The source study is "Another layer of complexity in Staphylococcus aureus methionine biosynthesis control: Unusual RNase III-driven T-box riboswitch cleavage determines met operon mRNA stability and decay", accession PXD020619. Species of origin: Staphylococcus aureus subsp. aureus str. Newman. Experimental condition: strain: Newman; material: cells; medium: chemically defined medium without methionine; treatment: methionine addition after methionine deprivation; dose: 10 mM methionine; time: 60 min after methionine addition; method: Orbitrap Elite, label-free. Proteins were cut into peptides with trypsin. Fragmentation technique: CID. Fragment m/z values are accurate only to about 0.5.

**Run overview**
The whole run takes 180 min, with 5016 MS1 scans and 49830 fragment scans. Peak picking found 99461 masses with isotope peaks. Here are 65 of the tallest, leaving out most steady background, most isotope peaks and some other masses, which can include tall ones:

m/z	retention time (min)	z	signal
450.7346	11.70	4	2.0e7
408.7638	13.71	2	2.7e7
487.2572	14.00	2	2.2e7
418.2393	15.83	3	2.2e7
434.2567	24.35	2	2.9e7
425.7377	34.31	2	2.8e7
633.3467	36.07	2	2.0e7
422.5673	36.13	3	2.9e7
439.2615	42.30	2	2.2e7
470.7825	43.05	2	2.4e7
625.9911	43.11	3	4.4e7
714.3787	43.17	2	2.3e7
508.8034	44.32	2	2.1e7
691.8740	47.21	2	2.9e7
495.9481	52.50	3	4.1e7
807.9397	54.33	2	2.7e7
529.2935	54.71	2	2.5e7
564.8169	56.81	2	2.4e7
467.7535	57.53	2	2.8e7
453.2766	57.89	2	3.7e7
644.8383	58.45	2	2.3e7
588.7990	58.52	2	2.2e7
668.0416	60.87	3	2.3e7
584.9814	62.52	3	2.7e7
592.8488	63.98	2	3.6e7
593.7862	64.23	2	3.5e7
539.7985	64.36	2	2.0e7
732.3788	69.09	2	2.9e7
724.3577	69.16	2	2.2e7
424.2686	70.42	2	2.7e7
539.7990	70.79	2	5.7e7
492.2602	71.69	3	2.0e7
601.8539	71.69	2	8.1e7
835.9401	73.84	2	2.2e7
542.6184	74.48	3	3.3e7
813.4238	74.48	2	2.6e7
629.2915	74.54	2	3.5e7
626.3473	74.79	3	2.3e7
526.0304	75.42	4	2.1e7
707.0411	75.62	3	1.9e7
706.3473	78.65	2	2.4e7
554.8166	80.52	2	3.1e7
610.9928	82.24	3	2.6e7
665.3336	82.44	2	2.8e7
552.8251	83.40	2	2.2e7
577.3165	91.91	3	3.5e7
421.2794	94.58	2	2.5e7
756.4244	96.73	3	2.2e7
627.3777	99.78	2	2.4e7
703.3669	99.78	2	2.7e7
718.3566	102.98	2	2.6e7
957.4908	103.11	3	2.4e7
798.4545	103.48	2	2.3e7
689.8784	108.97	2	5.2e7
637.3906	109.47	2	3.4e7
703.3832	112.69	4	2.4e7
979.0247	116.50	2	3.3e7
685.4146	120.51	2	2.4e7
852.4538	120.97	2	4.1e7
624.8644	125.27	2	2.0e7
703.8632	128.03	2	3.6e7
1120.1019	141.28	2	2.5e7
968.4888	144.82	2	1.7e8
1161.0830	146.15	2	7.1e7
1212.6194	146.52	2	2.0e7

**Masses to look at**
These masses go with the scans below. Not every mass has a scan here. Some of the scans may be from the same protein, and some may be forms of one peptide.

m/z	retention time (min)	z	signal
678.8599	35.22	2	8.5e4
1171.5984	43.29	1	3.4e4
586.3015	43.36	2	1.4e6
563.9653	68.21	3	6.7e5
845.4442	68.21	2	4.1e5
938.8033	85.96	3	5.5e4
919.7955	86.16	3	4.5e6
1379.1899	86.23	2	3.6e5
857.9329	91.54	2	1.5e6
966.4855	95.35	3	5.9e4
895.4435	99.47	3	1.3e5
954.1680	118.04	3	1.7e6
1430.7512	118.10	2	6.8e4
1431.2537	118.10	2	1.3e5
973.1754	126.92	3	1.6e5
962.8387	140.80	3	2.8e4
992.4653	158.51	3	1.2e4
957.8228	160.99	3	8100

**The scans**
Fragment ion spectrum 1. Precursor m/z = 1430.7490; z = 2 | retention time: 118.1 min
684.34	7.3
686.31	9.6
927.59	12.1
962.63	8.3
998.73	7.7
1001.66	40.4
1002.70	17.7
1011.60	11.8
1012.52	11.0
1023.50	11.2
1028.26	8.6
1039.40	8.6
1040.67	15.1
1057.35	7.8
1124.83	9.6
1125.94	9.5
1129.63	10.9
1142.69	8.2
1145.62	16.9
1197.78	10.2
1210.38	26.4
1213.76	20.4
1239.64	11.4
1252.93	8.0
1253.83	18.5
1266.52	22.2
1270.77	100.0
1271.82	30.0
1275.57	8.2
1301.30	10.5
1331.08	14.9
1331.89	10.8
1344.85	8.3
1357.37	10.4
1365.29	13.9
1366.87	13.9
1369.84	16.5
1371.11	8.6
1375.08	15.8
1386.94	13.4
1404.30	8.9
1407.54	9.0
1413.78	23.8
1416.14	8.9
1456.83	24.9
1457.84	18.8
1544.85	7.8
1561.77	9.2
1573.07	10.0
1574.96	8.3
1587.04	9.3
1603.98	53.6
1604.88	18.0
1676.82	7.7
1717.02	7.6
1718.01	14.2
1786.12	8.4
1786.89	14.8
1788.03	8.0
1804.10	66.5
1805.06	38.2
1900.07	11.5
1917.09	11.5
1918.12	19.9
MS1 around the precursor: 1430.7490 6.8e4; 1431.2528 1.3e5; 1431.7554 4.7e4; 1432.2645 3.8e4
Putative peptide: ISELC(+57.02)NVQISIFSVGPDREQTNLLK 99%
Fragment matches: 927.59 = b8-NH3 | 1001.66 = y8 | 1002.70 = y8 M+1 | 1040.67 = b9-NH3 | 1129.63 = y20(2+) | 1213.76 = y10 | 1239.64 = b11-H2O | 1252.93 = y11-H2O | 1253.83 = y11-NH3 | 1266.52 = y22(2+) | 1270.77 = y11 | 1271.82 = y11 M+1 | 1301.30 = b23(2+) | 1331.08 = y23(2+) | 1369.84 = y12 | 1456.83 = y13 | 1457.84 = y13 M+1 | 1603.98 = y14 | 1604.88 = y14 M+1 | 1804.10 = y16 | 1805.06 = y16 M+1 | 1900.07 = y17-NH3 | 1917.09 = y17

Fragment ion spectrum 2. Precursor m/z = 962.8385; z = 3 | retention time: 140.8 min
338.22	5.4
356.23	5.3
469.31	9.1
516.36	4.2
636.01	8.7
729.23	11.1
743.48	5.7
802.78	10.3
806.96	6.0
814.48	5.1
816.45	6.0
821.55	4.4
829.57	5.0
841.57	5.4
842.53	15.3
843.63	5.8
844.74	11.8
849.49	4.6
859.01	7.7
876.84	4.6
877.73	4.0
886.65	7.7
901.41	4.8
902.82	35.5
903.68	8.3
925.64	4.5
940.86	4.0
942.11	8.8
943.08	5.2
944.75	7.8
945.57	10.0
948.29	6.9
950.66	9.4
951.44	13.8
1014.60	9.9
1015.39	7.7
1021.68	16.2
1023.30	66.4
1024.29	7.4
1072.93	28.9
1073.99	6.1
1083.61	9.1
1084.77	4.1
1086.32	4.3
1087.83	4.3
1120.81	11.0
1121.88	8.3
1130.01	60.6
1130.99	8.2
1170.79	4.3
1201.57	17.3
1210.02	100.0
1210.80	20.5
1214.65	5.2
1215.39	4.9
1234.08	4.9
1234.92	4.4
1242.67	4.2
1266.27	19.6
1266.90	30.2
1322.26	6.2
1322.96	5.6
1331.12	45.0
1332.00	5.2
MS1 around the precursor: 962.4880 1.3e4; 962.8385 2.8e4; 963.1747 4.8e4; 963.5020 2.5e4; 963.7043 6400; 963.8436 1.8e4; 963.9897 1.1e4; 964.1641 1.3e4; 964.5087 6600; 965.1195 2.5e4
Compared with scan 1, the neutral mass is about 26.01 Da heavier. Recurring here: scan 1's y20(2+), y22(2+) and y23(2+).
Putative peptide: (+26.02)-ISELC(+57.02)NVQISIFSVGPDREQTNLLK 85% / none of these 15%
Fragment matches: 338.22 = b3-H2O | 356.23 = b3 | 469.31 = b4 | 636.01 = y11(2+) | 729.23 = y13(2+) | 743.48 = b6 | 802.78 = y14(2+) | 842.53 = b7 | 843.63 = b7 M+1 | 844.74 = y22(3+) | 859.01 = y15(2+) | 902.82 = y16(2+) | 1021.68 = b18(2+) | 1023.30 = y18(2+) | 1072.93 = y19(2+) | 1083.61 = b9 | 1084.77 = b9 M+1 | 1086.32 = b19(2+) | 1120.81 = y20-H2O(2+) | 1130.01 = y20(2+) | 1170.79 = b10 | 1210.02 = y21(2+) | 1266.27 = y22(2+) | 1331.12 = y23(2+)

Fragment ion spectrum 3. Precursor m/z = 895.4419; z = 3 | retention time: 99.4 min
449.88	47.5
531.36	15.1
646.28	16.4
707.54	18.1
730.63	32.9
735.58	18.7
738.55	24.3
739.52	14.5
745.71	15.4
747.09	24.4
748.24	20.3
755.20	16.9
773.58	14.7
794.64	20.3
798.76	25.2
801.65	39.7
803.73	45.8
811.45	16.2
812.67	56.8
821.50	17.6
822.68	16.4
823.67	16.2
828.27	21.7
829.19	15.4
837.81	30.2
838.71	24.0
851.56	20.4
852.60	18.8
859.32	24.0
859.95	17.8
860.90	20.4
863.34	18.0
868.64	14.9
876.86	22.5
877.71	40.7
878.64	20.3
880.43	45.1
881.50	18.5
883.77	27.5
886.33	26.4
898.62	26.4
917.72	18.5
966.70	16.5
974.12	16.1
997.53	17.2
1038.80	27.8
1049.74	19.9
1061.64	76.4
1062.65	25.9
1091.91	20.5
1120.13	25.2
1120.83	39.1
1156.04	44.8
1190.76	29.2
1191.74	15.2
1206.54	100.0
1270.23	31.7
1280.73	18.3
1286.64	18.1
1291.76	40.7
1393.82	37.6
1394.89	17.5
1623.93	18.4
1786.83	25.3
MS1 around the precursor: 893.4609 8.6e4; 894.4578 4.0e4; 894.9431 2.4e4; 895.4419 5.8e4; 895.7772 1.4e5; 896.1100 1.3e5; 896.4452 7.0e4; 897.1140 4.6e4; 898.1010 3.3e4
Putative peptide: IC(+57.02)TAYELDGKEITEYPANLDQLK 99%
Fragment matches: 449.88 = y8(2+) | 531.36 = y9(2+) | 730.63 = y6 | 738.55 = b6 | 739.52 = b6 M+1 | 801.65 = y7 | 803.73 = b14-H2O(2+) | 812.67 = b14(2+) | 851.56 = b7 | 859.95 = y15(2+) | 898.62 = y8 | 917.72 = y16(2+) | 974.12 = y17(2+) | 1038.80 = y18(2+) | 1061.64 = y9 | 1062.65 = y9 M+1 | 1091.91 = b19(2+) | 1120.13 = y19(2+) | 1156.04 = y20(2+) | 1190.76 = y10 | 1191.74 = y10 M+1 | 1206.54 = y21(2+) | 1280.73 = b11 | 1291.76 = y11 | 1393.82 = b12 | 1394.89 = b12 M+1 | 1623.93 = b14 | 1786.83 = b15

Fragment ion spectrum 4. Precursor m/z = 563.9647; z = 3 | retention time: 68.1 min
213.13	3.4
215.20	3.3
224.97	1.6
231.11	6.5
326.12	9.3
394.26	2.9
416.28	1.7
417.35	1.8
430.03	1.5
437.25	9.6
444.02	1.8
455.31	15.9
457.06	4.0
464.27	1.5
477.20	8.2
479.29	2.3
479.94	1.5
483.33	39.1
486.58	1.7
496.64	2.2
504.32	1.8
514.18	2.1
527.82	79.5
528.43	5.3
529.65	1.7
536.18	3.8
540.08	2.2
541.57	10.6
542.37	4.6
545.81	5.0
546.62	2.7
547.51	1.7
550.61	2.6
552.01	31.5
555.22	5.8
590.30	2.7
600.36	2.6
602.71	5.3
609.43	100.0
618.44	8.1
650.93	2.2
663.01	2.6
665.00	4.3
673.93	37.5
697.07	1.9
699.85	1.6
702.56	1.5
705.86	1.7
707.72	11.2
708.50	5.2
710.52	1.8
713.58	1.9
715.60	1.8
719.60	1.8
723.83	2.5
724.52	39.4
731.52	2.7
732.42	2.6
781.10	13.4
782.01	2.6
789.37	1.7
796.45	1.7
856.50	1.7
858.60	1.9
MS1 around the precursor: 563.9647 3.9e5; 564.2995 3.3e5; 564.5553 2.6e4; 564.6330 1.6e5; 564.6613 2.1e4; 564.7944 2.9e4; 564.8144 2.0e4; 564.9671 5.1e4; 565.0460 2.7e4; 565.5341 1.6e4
Putative peptide: EITEYPANLDQLKR 99%
Fragment matches: 215.20 = a2 | 326.12 = b3-H2O | 455.31 = b4-H2O | 479.29 = y8(2+) | 483.33 = y12(3+) | 527.82 = y9(2+) | 609.43 = y10(2+) | 618.44 = b5-H2O | 673.93 = y11(2+) | 724.52 = y12(2+) | 781.10 = y13(2+)

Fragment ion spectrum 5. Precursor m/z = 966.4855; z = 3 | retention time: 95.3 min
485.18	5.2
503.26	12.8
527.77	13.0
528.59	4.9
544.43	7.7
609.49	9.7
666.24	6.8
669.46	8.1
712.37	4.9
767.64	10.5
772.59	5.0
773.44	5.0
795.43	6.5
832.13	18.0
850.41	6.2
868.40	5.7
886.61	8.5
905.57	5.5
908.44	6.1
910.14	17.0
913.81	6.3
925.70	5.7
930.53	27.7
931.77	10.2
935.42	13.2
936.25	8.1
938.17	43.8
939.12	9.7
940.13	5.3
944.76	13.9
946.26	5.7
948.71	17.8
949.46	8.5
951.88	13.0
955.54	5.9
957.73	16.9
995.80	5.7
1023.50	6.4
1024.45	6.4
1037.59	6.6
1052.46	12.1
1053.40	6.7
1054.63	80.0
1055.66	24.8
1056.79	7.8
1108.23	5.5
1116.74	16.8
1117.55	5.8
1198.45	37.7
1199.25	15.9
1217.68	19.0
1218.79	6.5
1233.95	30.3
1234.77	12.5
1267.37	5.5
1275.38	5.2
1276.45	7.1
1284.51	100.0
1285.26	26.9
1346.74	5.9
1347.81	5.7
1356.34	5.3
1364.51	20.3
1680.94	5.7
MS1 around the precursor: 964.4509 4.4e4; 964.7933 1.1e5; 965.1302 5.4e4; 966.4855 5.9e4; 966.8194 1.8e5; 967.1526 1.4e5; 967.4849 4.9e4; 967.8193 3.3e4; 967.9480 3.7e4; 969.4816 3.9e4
Putative peptide: (+57.02)-IC(+57.02)TAYELDGKEITEYPANLDQLKR 85% / none of these 15%
Fragment matches: 485.18 = b4-H2O | 503.26 = b4 | 527.77 = y9(2+) | 544.43 = y4 | 609.49 = y10(2+) | 666.24 = b5 | 669.46 = b11(2+) | 767.64 = b13-H2O(2+) | 795.43 = b6 | 832.13 = b14-H2O(2+) | 886.61 = y7 | 908.44 = b7 | 938.17 = y16(2+) | 957.73 = y8 | 995.80 = y17(2+) | 1023.50 = b8 | 1037.59 = y9-NH3 | 1052.46 = y18(2+) or a9 | 1054.63 = y9 | 1055.66 = y9 M+1 | 1116.74 = y19(2+) | 1198.45 = y20(2+) | 1217.68 = y10 | 1218.79 = y10 M+1 | 1233.95 = y21(2+) | 1284.51 = y22(2+) | 1346.74 = y11 | 1347.81 = y11 M+1 | 1364.51 = y23(2+) | 1680.94 = b14

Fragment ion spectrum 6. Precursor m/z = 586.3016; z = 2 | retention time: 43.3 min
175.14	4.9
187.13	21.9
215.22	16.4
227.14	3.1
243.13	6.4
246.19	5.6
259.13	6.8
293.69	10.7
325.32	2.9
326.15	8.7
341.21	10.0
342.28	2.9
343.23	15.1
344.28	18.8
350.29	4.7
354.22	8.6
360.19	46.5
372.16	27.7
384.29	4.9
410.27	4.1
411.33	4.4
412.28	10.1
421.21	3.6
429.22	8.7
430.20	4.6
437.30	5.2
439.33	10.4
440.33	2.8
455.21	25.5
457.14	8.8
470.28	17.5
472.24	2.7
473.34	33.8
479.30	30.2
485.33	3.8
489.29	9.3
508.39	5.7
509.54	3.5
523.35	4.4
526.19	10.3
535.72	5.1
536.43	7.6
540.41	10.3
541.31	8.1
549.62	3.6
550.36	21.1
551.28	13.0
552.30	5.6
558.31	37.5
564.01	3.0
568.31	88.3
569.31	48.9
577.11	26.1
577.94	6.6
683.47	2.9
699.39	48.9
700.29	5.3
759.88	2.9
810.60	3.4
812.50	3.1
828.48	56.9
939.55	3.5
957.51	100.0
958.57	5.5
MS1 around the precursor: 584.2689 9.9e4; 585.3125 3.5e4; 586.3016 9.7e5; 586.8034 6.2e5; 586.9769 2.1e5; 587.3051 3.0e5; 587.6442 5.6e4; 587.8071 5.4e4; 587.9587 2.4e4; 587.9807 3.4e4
Putative peptide: TLEELPENAR 98%
Fragment matches: 175.14 = y1 | 187.13 = a2 | 215.22 = b2 | 246.19 = y2 | 293.69 = y5(2+) | 326.15 = b3-H2O | 341.21 = y6-H2O(2+) | 343.23 = y3-NH3 | 344.28 = b3 | 350.29 = y6(2+) | 360.19 = y3 | 455.21 = b4-H2O | 470.28 = y8-H2O(2+) | 472.24 = y4-NH3 | 473.34 = b4 | 479.30 = y8(2+) | 489.29 = y4 | 568.31 = b5-H2O | 683.47 = b6 | 699.39 = y6 | 700.29 = y6 M+1 | 812.50 = b7 | 828.48 = y7 | 939.55 = y8-H2O | 957.51 = y8 | 958.57 = y8 M+1

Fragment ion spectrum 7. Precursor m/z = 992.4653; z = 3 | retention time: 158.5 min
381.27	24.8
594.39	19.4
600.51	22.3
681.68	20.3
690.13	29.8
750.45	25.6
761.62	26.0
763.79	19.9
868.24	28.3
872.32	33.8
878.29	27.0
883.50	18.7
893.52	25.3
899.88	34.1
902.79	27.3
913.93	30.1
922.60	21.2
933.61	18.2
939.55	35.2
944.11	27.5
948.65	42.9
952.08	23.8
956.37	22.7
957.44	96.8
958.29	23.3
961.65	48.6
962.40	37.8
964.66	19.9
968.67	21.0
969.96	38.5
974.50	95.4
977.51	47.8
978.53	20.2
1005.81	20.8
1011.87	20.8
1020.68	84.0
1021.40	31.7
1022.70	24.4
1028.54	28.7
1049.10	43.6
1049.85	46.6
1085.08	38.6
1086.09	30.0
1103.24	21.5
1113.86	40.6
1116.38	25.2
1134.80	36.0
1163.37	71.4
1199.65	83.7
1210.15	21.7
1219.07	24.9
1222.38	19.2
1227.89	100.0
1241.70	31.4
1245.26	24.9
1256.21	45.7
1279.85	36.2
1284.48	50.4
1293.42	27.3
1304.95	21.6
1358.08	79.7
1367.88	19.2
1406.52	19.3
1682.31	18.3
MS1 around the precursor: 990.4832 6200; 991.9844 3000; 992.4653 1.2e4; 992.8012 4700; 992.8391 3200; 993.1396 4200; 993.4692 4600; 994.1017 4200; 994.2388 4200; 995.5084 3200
Putative peptide: GFGFIEVEGENDVFVHFSAINQD(+57.02)GYK 40% / GFGFIEVEGEND(+57.02)VFVHFSAINQDGYK 10% / GFGFIEVEGENDVFVHFSAINQDGYK(+57.02) 5% / GFGFIEVEGE(+57.02)NDVFVHFSAINQDGYK 5% / none of these 40%
Fragment matches (first sequence): 381.27 = a4 | 600.51 = y10(2+) | 750.45 = b7 | 956.37 = y16(2+) | 962.40 = b17(2+) | 1005.81 = b18(2+) | 1020.68 = y17(2+) | 1049.10 = y18(2+) | 1113.86 = y19(2+) | 1163.37 = y20(2+) | 1199.65 = y10 | 1210.15 = b22-H2O(2+) | 1227.89 = y21(2+) | 1284.48 = y22(2+) | 1304.95 = b23(2+) | 1358.08 = y23(2+)

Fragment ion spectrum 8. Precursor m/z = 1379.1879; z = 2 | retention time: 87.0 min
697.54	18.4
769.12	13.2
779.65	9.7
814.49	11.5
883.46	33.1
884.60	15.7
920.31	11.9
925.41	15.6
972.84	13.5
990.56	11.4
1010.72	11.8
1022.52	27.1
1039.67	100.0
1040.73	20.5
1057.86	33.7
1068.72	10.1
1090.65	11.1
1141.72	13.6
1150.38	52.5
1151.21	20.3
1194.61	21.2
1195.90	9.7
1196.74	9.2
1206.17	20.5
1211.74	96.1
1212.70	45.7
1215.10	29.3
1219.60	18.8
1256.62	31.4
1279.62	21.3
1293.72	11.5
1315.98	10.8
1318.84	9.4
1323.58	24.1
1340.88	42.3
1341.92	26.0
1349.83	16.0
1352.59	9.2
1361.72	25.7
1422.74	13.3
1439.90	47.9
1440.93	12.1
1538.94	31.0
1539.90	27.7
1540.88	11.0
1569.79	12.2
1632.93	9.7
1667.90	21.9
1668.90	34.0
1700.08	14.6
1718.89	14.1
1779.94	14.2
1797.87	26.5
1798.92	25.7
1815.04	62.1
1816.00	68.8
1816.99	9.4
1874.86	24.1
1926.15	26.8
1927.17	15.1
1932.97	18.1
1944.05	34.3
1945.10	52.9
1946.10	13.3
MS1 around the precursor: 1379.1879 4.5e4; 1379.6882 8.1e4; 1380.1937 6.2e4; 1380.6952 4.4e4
Putative peptide: SLEEGQAVEFEVVEGDRGPQAANVVK 99%
Fragment matches: 814.49 = b8 | 883.46 = y9 | 884.60 = y9 M+1 | 925.41 = b9-H2O | 972.84 = y18(2+) | 1039.67 = y10 | 1040.73 = y10 M+1 | 1057.86 = y20(2+) | 1090.65 = b10 | 1150.38 = y22(2+) or b22(2+) | 1194.61 = y12-NH3 | 1211.74 = y12 | 1212.70 = y12 M+1 | 1219.60 = b11 | 1256.62 = b24(2+) | 1318.84 = b12 | 1340.88 = y13 | 1341.92 = y13 M+1 | 1439.90 = y14 | 1440.93 = y14 M+1 | 1538.94 = y15 | 1539.90 = y15 M+1 | 1667.90 = y16 | 1718.89 = b16 | 1815.04 = y17 | 1816.00 = y17 M+1 | 1874.86 = b17 | 1944.05 = y18

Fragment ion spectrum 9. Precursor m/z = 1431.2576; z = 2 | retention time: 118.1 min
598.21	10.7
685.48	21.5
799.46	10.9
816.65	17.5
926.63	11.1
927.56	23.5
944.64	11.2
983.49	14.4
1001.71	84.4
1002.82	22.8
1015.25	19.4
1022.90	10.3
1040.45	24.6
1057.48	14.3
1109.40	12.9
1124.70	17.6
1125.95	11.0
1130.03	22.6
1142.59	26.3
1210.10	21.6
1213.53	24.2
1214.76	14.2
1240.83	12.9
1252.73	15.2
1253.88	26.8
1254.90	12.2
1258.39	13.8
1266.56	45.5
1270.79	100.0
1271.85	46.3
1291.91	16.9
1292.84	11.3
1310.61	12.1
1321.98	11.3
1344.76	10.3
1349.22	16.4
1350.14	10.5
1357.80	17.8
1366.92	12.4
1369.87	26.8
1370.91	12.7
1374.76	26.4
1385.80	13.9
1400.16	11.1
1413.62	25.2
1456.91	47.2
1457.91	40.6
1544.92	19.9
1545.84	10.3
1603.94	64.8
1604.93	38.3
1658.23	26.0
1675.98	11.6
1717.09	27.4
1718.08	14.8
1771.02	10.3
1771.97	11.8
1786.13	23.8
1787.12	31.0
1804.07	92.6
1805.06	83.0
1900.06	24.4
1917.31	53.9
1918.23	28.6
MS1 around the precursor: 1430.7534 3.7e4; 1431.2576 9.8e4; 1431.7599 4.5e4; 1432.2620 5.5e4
Putative peptide: ISELC(+57.02)NVQISIFSVGPDREQTNLLK via the M+1 peak 90%
Fragment matches: 685.48 = y12(2+) | 799.46 = b7-NH3 | 816.65 = b7 | 926.63 = b8-H2O | 927.56 = b8-NH3 | 944.64 = b8 | 1001.71 = y8 | 1002.82 = y8 M+1 | 1240.83 = b11-NH3 | 1252.73 = y11-H2O | 1266.56 = y22(2+) | 1270.79 = y11 | 1271.85 = y11 M+1 | 1321.98 = y23-H2O(2+) | 1357.80 = b24(2+) | 1369.87 = y12 | 1370.91 = y12 M+1 | 1456.91 = y13 | 1457.91 = y13 M+1 | 1603.94 = y14 | 1604.93 = y14 M+1 | 1717.09 = y15 | 1718.08 = y15 M+1 | 1804.07 = y16 | 1805.06 = y16 M+1 | 1917.31 = y17 | 1918.23 = y17 M+1

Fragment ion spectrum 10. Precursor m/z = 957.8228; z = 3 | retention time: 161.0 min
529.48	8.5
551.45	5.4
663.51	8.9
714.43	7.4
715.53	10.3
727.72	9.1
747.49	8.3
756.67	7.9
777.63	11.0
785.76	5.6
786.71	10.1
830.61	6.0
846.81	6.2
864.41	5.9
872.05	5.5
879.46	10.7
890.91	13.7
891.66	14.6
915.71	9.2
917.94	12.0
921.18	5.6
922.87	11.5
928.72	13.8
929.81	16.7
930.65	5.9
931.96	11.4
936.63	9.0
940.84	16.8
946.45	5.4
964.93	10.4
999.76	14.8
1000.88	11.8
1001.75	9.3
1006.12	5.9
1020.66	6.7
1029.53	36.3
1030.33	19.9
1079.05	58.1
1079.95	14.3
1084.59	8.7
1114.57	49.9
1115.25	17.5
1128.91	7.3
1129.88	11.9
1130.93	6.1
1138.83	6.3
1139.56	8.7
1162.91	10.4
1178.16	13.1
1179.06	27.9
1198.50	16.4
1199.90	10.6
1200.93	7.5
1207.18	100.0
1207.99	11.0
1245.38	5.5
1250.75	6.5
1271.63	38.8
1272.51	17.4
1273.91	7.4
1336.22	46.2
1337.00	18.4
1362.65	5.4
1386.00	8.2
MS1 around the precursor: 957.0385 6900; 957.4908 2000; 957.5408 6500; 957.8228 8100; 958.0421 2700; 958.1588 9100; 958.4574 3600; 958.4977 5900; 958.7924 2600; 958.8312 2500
Putative peptide: SLEEGQAVEFEVVEGDRGPQ(+0.98)AANVVKL 75% / SLEEGQAVEFEVVEGDRGPQAAN(+0.98)VVKL 15%
Fragment matches (first sequence): 663.51 = y13(2+) | 714.43 = y7 | 777.63 = y15(2+) | 891.66 = y17(2+) | 964.93 = y18(2+) | 1006.12 = b19-H2O(2+) | 1020.66 = y19-H2O(2+) | 1029.53 = y19(2+) | 1079.05 = y20(2+) | 1114.57 = y21(2+) | 1115.25 = b21(2+) | 1179.06 = y22(2+) | 1207.18 = y23(2+) | 1250.75 = y12-H2O | 1271.63 = y24(2+) | 1336.22 = y25(2+)

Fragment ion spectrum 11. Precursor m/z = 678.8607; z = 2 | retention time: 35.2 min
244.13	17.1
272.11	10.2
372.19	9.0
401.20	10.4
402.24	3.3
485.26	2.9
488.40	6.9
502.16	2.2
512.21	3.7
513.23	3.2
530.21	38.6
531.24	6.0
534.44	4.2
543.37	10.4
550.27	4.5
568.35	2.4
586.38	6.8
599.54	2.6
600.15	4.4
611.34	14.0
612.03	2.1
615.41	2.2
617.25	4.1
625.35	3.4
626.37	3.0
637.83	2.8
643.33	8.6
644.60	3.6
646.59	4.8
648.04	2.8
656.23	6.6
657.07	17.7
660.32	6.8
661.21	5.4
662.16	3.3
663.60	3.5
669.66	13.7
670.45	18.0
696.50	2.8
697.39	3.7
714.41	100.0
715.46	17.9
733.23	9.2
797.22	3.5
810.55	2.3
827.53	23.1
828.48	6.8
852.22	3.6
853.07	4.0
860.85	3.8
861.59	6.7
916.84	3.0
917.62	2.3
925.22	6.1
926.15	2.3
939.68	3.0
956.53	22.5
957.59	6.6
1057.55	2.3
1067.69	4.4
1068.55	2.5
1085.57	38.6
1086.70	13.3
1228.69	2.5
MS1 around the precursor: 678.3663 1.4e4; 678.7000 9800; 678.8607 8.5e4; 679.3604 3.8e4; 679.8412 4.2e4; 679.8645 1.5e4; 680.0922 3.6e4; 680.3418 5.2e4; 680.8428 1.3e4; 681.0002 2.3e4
Putative peptide: (+57.02)-TLEELPENARK 55% / none of these 45%
Fragment matches: 244.13 = a2 | 272.11 = b2 | 401.20 = b3 | 402.24 = b3 M+1 | 488.40 = y4 | 512.21 = b4-H2O | 530.21 = b4 | 531.24 = b4 M+1 | 543.37 = y9(2+) | 617.25 = y5 | 625.35 = b5-H2O | 643.33 = b5 | 669.66 = prec-H2O(2+) | 697.39 = y6-NH3 | 714.41 = y6 | 715.46 = y6 M+1 | 810.55 = y7-NH3 | 827.53 = y7 | 828.48 = y7 M+1 | 956.53 = y8 | 957.59 = y8 M+1 | 1085.57 = y9 | 1086.70 = y9 M+1

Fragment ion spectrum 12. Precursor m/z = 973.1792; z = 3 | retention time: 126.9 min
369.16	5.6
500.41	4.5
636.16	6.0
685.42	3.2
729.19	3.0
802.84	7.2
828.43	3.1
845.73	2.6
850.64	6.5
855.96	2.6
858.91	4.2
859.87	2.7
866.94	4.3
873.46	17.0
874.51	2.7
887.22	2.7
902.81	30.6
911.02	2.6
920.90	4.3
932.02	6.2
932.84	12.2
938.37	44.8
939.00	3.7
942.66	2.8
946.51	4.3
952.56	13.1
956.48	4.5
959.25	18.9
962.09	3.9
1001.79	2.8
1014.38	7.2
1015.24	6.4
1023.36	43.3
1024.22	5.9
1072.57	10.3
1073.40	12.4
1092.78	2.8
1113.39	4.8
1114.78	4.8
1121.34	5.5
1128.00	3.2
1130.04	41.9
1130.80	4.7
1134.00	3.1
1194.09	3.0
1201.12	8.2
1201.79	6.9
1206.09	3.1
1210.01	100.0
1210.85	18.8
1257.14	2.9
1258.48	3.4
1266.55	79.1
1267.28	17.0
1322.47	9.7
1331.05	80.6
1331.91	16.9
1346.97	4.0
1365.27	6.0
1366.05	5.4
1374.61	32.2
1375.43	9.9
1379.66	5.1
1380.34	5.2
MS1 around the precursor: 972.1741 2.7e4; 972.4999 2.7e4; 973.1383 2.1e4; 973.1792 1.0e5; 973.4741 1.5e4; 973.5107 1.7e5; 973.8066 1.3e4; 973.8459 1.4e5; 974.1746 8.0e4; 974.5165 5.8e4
Against scan 1, this peptide measures about 57.03 Da heavier. Shared peaks include scan 1's y20(2+), y22(2+) and y23(2+).
Putative peptide: (+57.02)-ISELC(+57.02)NVQISIFSVGPDREQTNLLK 85% / none of these 15%
Fragment matches: 369.16 = b3-H2O | 500.41 = b4 | 685.42 = y12(2+) | 729.19 = y13(2+) | 858.91 = y15(2+) | 873.46 = b7 | 874.51 = b7 M+1 | 902.81 = y16(2+) | 959.25 = y17(2+) or b17(2+) | 1023.36 = y18(2+) | 1072.57 = y19(2+) | 1114.78 = b9 | 1130.04 = y20(2+) | 1201.12 = y21-NH3(2+) or y21-H2O(2+) | 1210.01 = y21(2+) | 1266.55 = y22(2+) | 1331.05 = y23(2+) | 1374.61 = y24(2+)

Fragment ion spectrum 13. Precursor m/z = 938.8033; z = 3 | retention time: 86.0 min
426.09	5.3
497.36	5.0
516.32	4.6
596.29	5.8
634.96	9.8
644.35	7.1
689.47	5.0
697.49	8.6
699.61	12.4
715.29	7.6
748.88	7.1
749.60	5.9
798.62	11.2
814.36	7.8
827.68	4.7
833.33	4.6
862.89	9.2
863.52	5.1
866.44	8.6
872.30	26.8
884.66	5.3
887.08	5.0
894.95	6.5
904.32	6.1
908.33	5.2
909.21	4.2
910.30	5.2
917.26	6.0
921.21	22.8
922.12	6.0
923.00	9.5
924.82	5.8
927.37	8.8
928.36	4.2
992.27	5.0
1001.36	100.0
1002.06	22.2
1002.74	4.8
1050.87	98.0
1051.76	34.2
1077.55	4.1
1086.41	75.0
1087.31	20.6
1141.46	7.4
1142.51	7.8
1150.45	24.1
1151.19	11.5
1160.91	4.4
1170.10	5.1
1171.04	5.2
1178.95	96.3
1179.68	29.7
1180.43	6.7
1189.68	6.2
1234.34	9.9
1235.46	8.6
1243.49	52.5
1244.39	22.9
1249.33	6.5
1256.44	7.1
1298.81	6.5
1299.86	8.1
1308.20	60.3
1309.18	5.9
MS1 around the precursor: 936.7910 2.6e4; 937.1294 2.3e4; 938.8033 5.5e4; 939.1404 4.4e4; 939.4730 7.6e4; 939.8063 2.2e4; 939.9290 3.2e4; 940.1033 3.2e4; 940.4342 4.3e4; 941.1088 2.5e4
Putative peptide: SLEEGQAVEFEVVEGD(+57.02)RGPQAANVVK 20% / SLEEGQAVEFEVVEGDRGPQAANVVK(+57.02) 10% / none of these 70%
Fragment matches (first sequence): 516.32 = b5 | 634.96 = y12(2+) | 644.35 = b6 | 699.61 = y13(2+) | 715.29 = b7 | 748.88 = y14(2+) | 798.62 = y15(2+) | 814.36 = b8 | 862.89 = y16(2+) | 866.44 = y9-NH3 or y24-H2O(3+) | 872.30 = y24(3+) | 1001.36 = y18(2+) | 1050.87 = y19(2+) | 1086.41 = y20(2+) | 1150.45 = y21(2+) | 1178.95 = y22(2+) or b22(2+) | 1234.34 = y23-H2O(2+) | 1243.49 = y23(2+)

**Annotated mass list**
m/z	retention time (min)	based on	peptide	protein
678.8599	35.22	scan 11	(+57.02)-TLEELPENARK (uncertain)	purA, if the peptide is right
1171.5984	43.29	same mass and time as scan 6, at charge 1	TLEELPENAR	purA
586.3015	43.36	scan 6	TLEELPENAR	purA
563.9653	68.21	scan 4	EITEYPANLDQLKR	purA
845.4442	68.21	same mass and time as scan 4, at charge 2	EITEYPANLDQLKR	purA
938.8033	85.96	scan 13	SLEEGQAVEFEVVEGD(+57.02)RGPQAANVVK (only a guess)	cspA, if the peptide is right
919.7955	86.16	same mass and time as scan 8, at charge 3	SLEEGQAVEFEVVEGDRGPQAANVVK	cspA
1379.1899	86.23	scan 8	SLEEGQAVEFEVVEGDRGPQAANVVK	cspA
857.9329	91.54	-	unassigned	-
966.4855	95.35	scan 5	(+57.02)-IC(+57.02)TAYELDGKEITEYPANLDQLKR	purA
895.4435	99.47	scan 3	IC(+57.02)TAYELDGKEITEYPANLDQLK	purA
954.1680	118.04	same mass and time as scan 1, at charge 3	ISELC(+57.02)NVQISIFSVGPDREQTNLLK	purA
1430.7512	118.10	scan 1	ISELC(+57.02)NVQISIFSVGPDREQTNLLK	purA
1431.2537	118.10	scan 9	ISELC(+57.02)NVQISIFSVGPDREQTNLLK via the M+1 peak	purA
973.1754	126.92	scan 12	(+57.02)-ISELC(+57.02)NVQISIFSVGPDREQTNLLK	purA
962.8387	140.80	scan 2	(+26.02)-ISELC(+57.02)NVQISIFSVGPDREQTNLLK	purA
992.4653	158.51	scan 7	GFGFIEVEGENDVFVHFSAINQD(+57.02)GYK (only a guess)	cspA, if the peptide is right
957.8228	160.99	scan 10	SLEEGQAVEFEVVEGDRGPQ(+0.98)AANVVKL (site uncertain)	cspA

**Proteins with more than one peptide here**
- Scans 1, 2, 3, 4, 5, 6, 9 and 12: 5 peptides of Adenylosuccinate synthetase (purA, P65884). These scans cover residues 342-365, 385-394 and 400-424 of its 427 residues. Scan 11 may belong here too.
- Scans 8 and 10: 2 peptides of Cold shock protein CspA (cspA, Q7A2R8). These scans cover residues 40-66 of its 66 residues. Scans 7 and 13 may belong here too.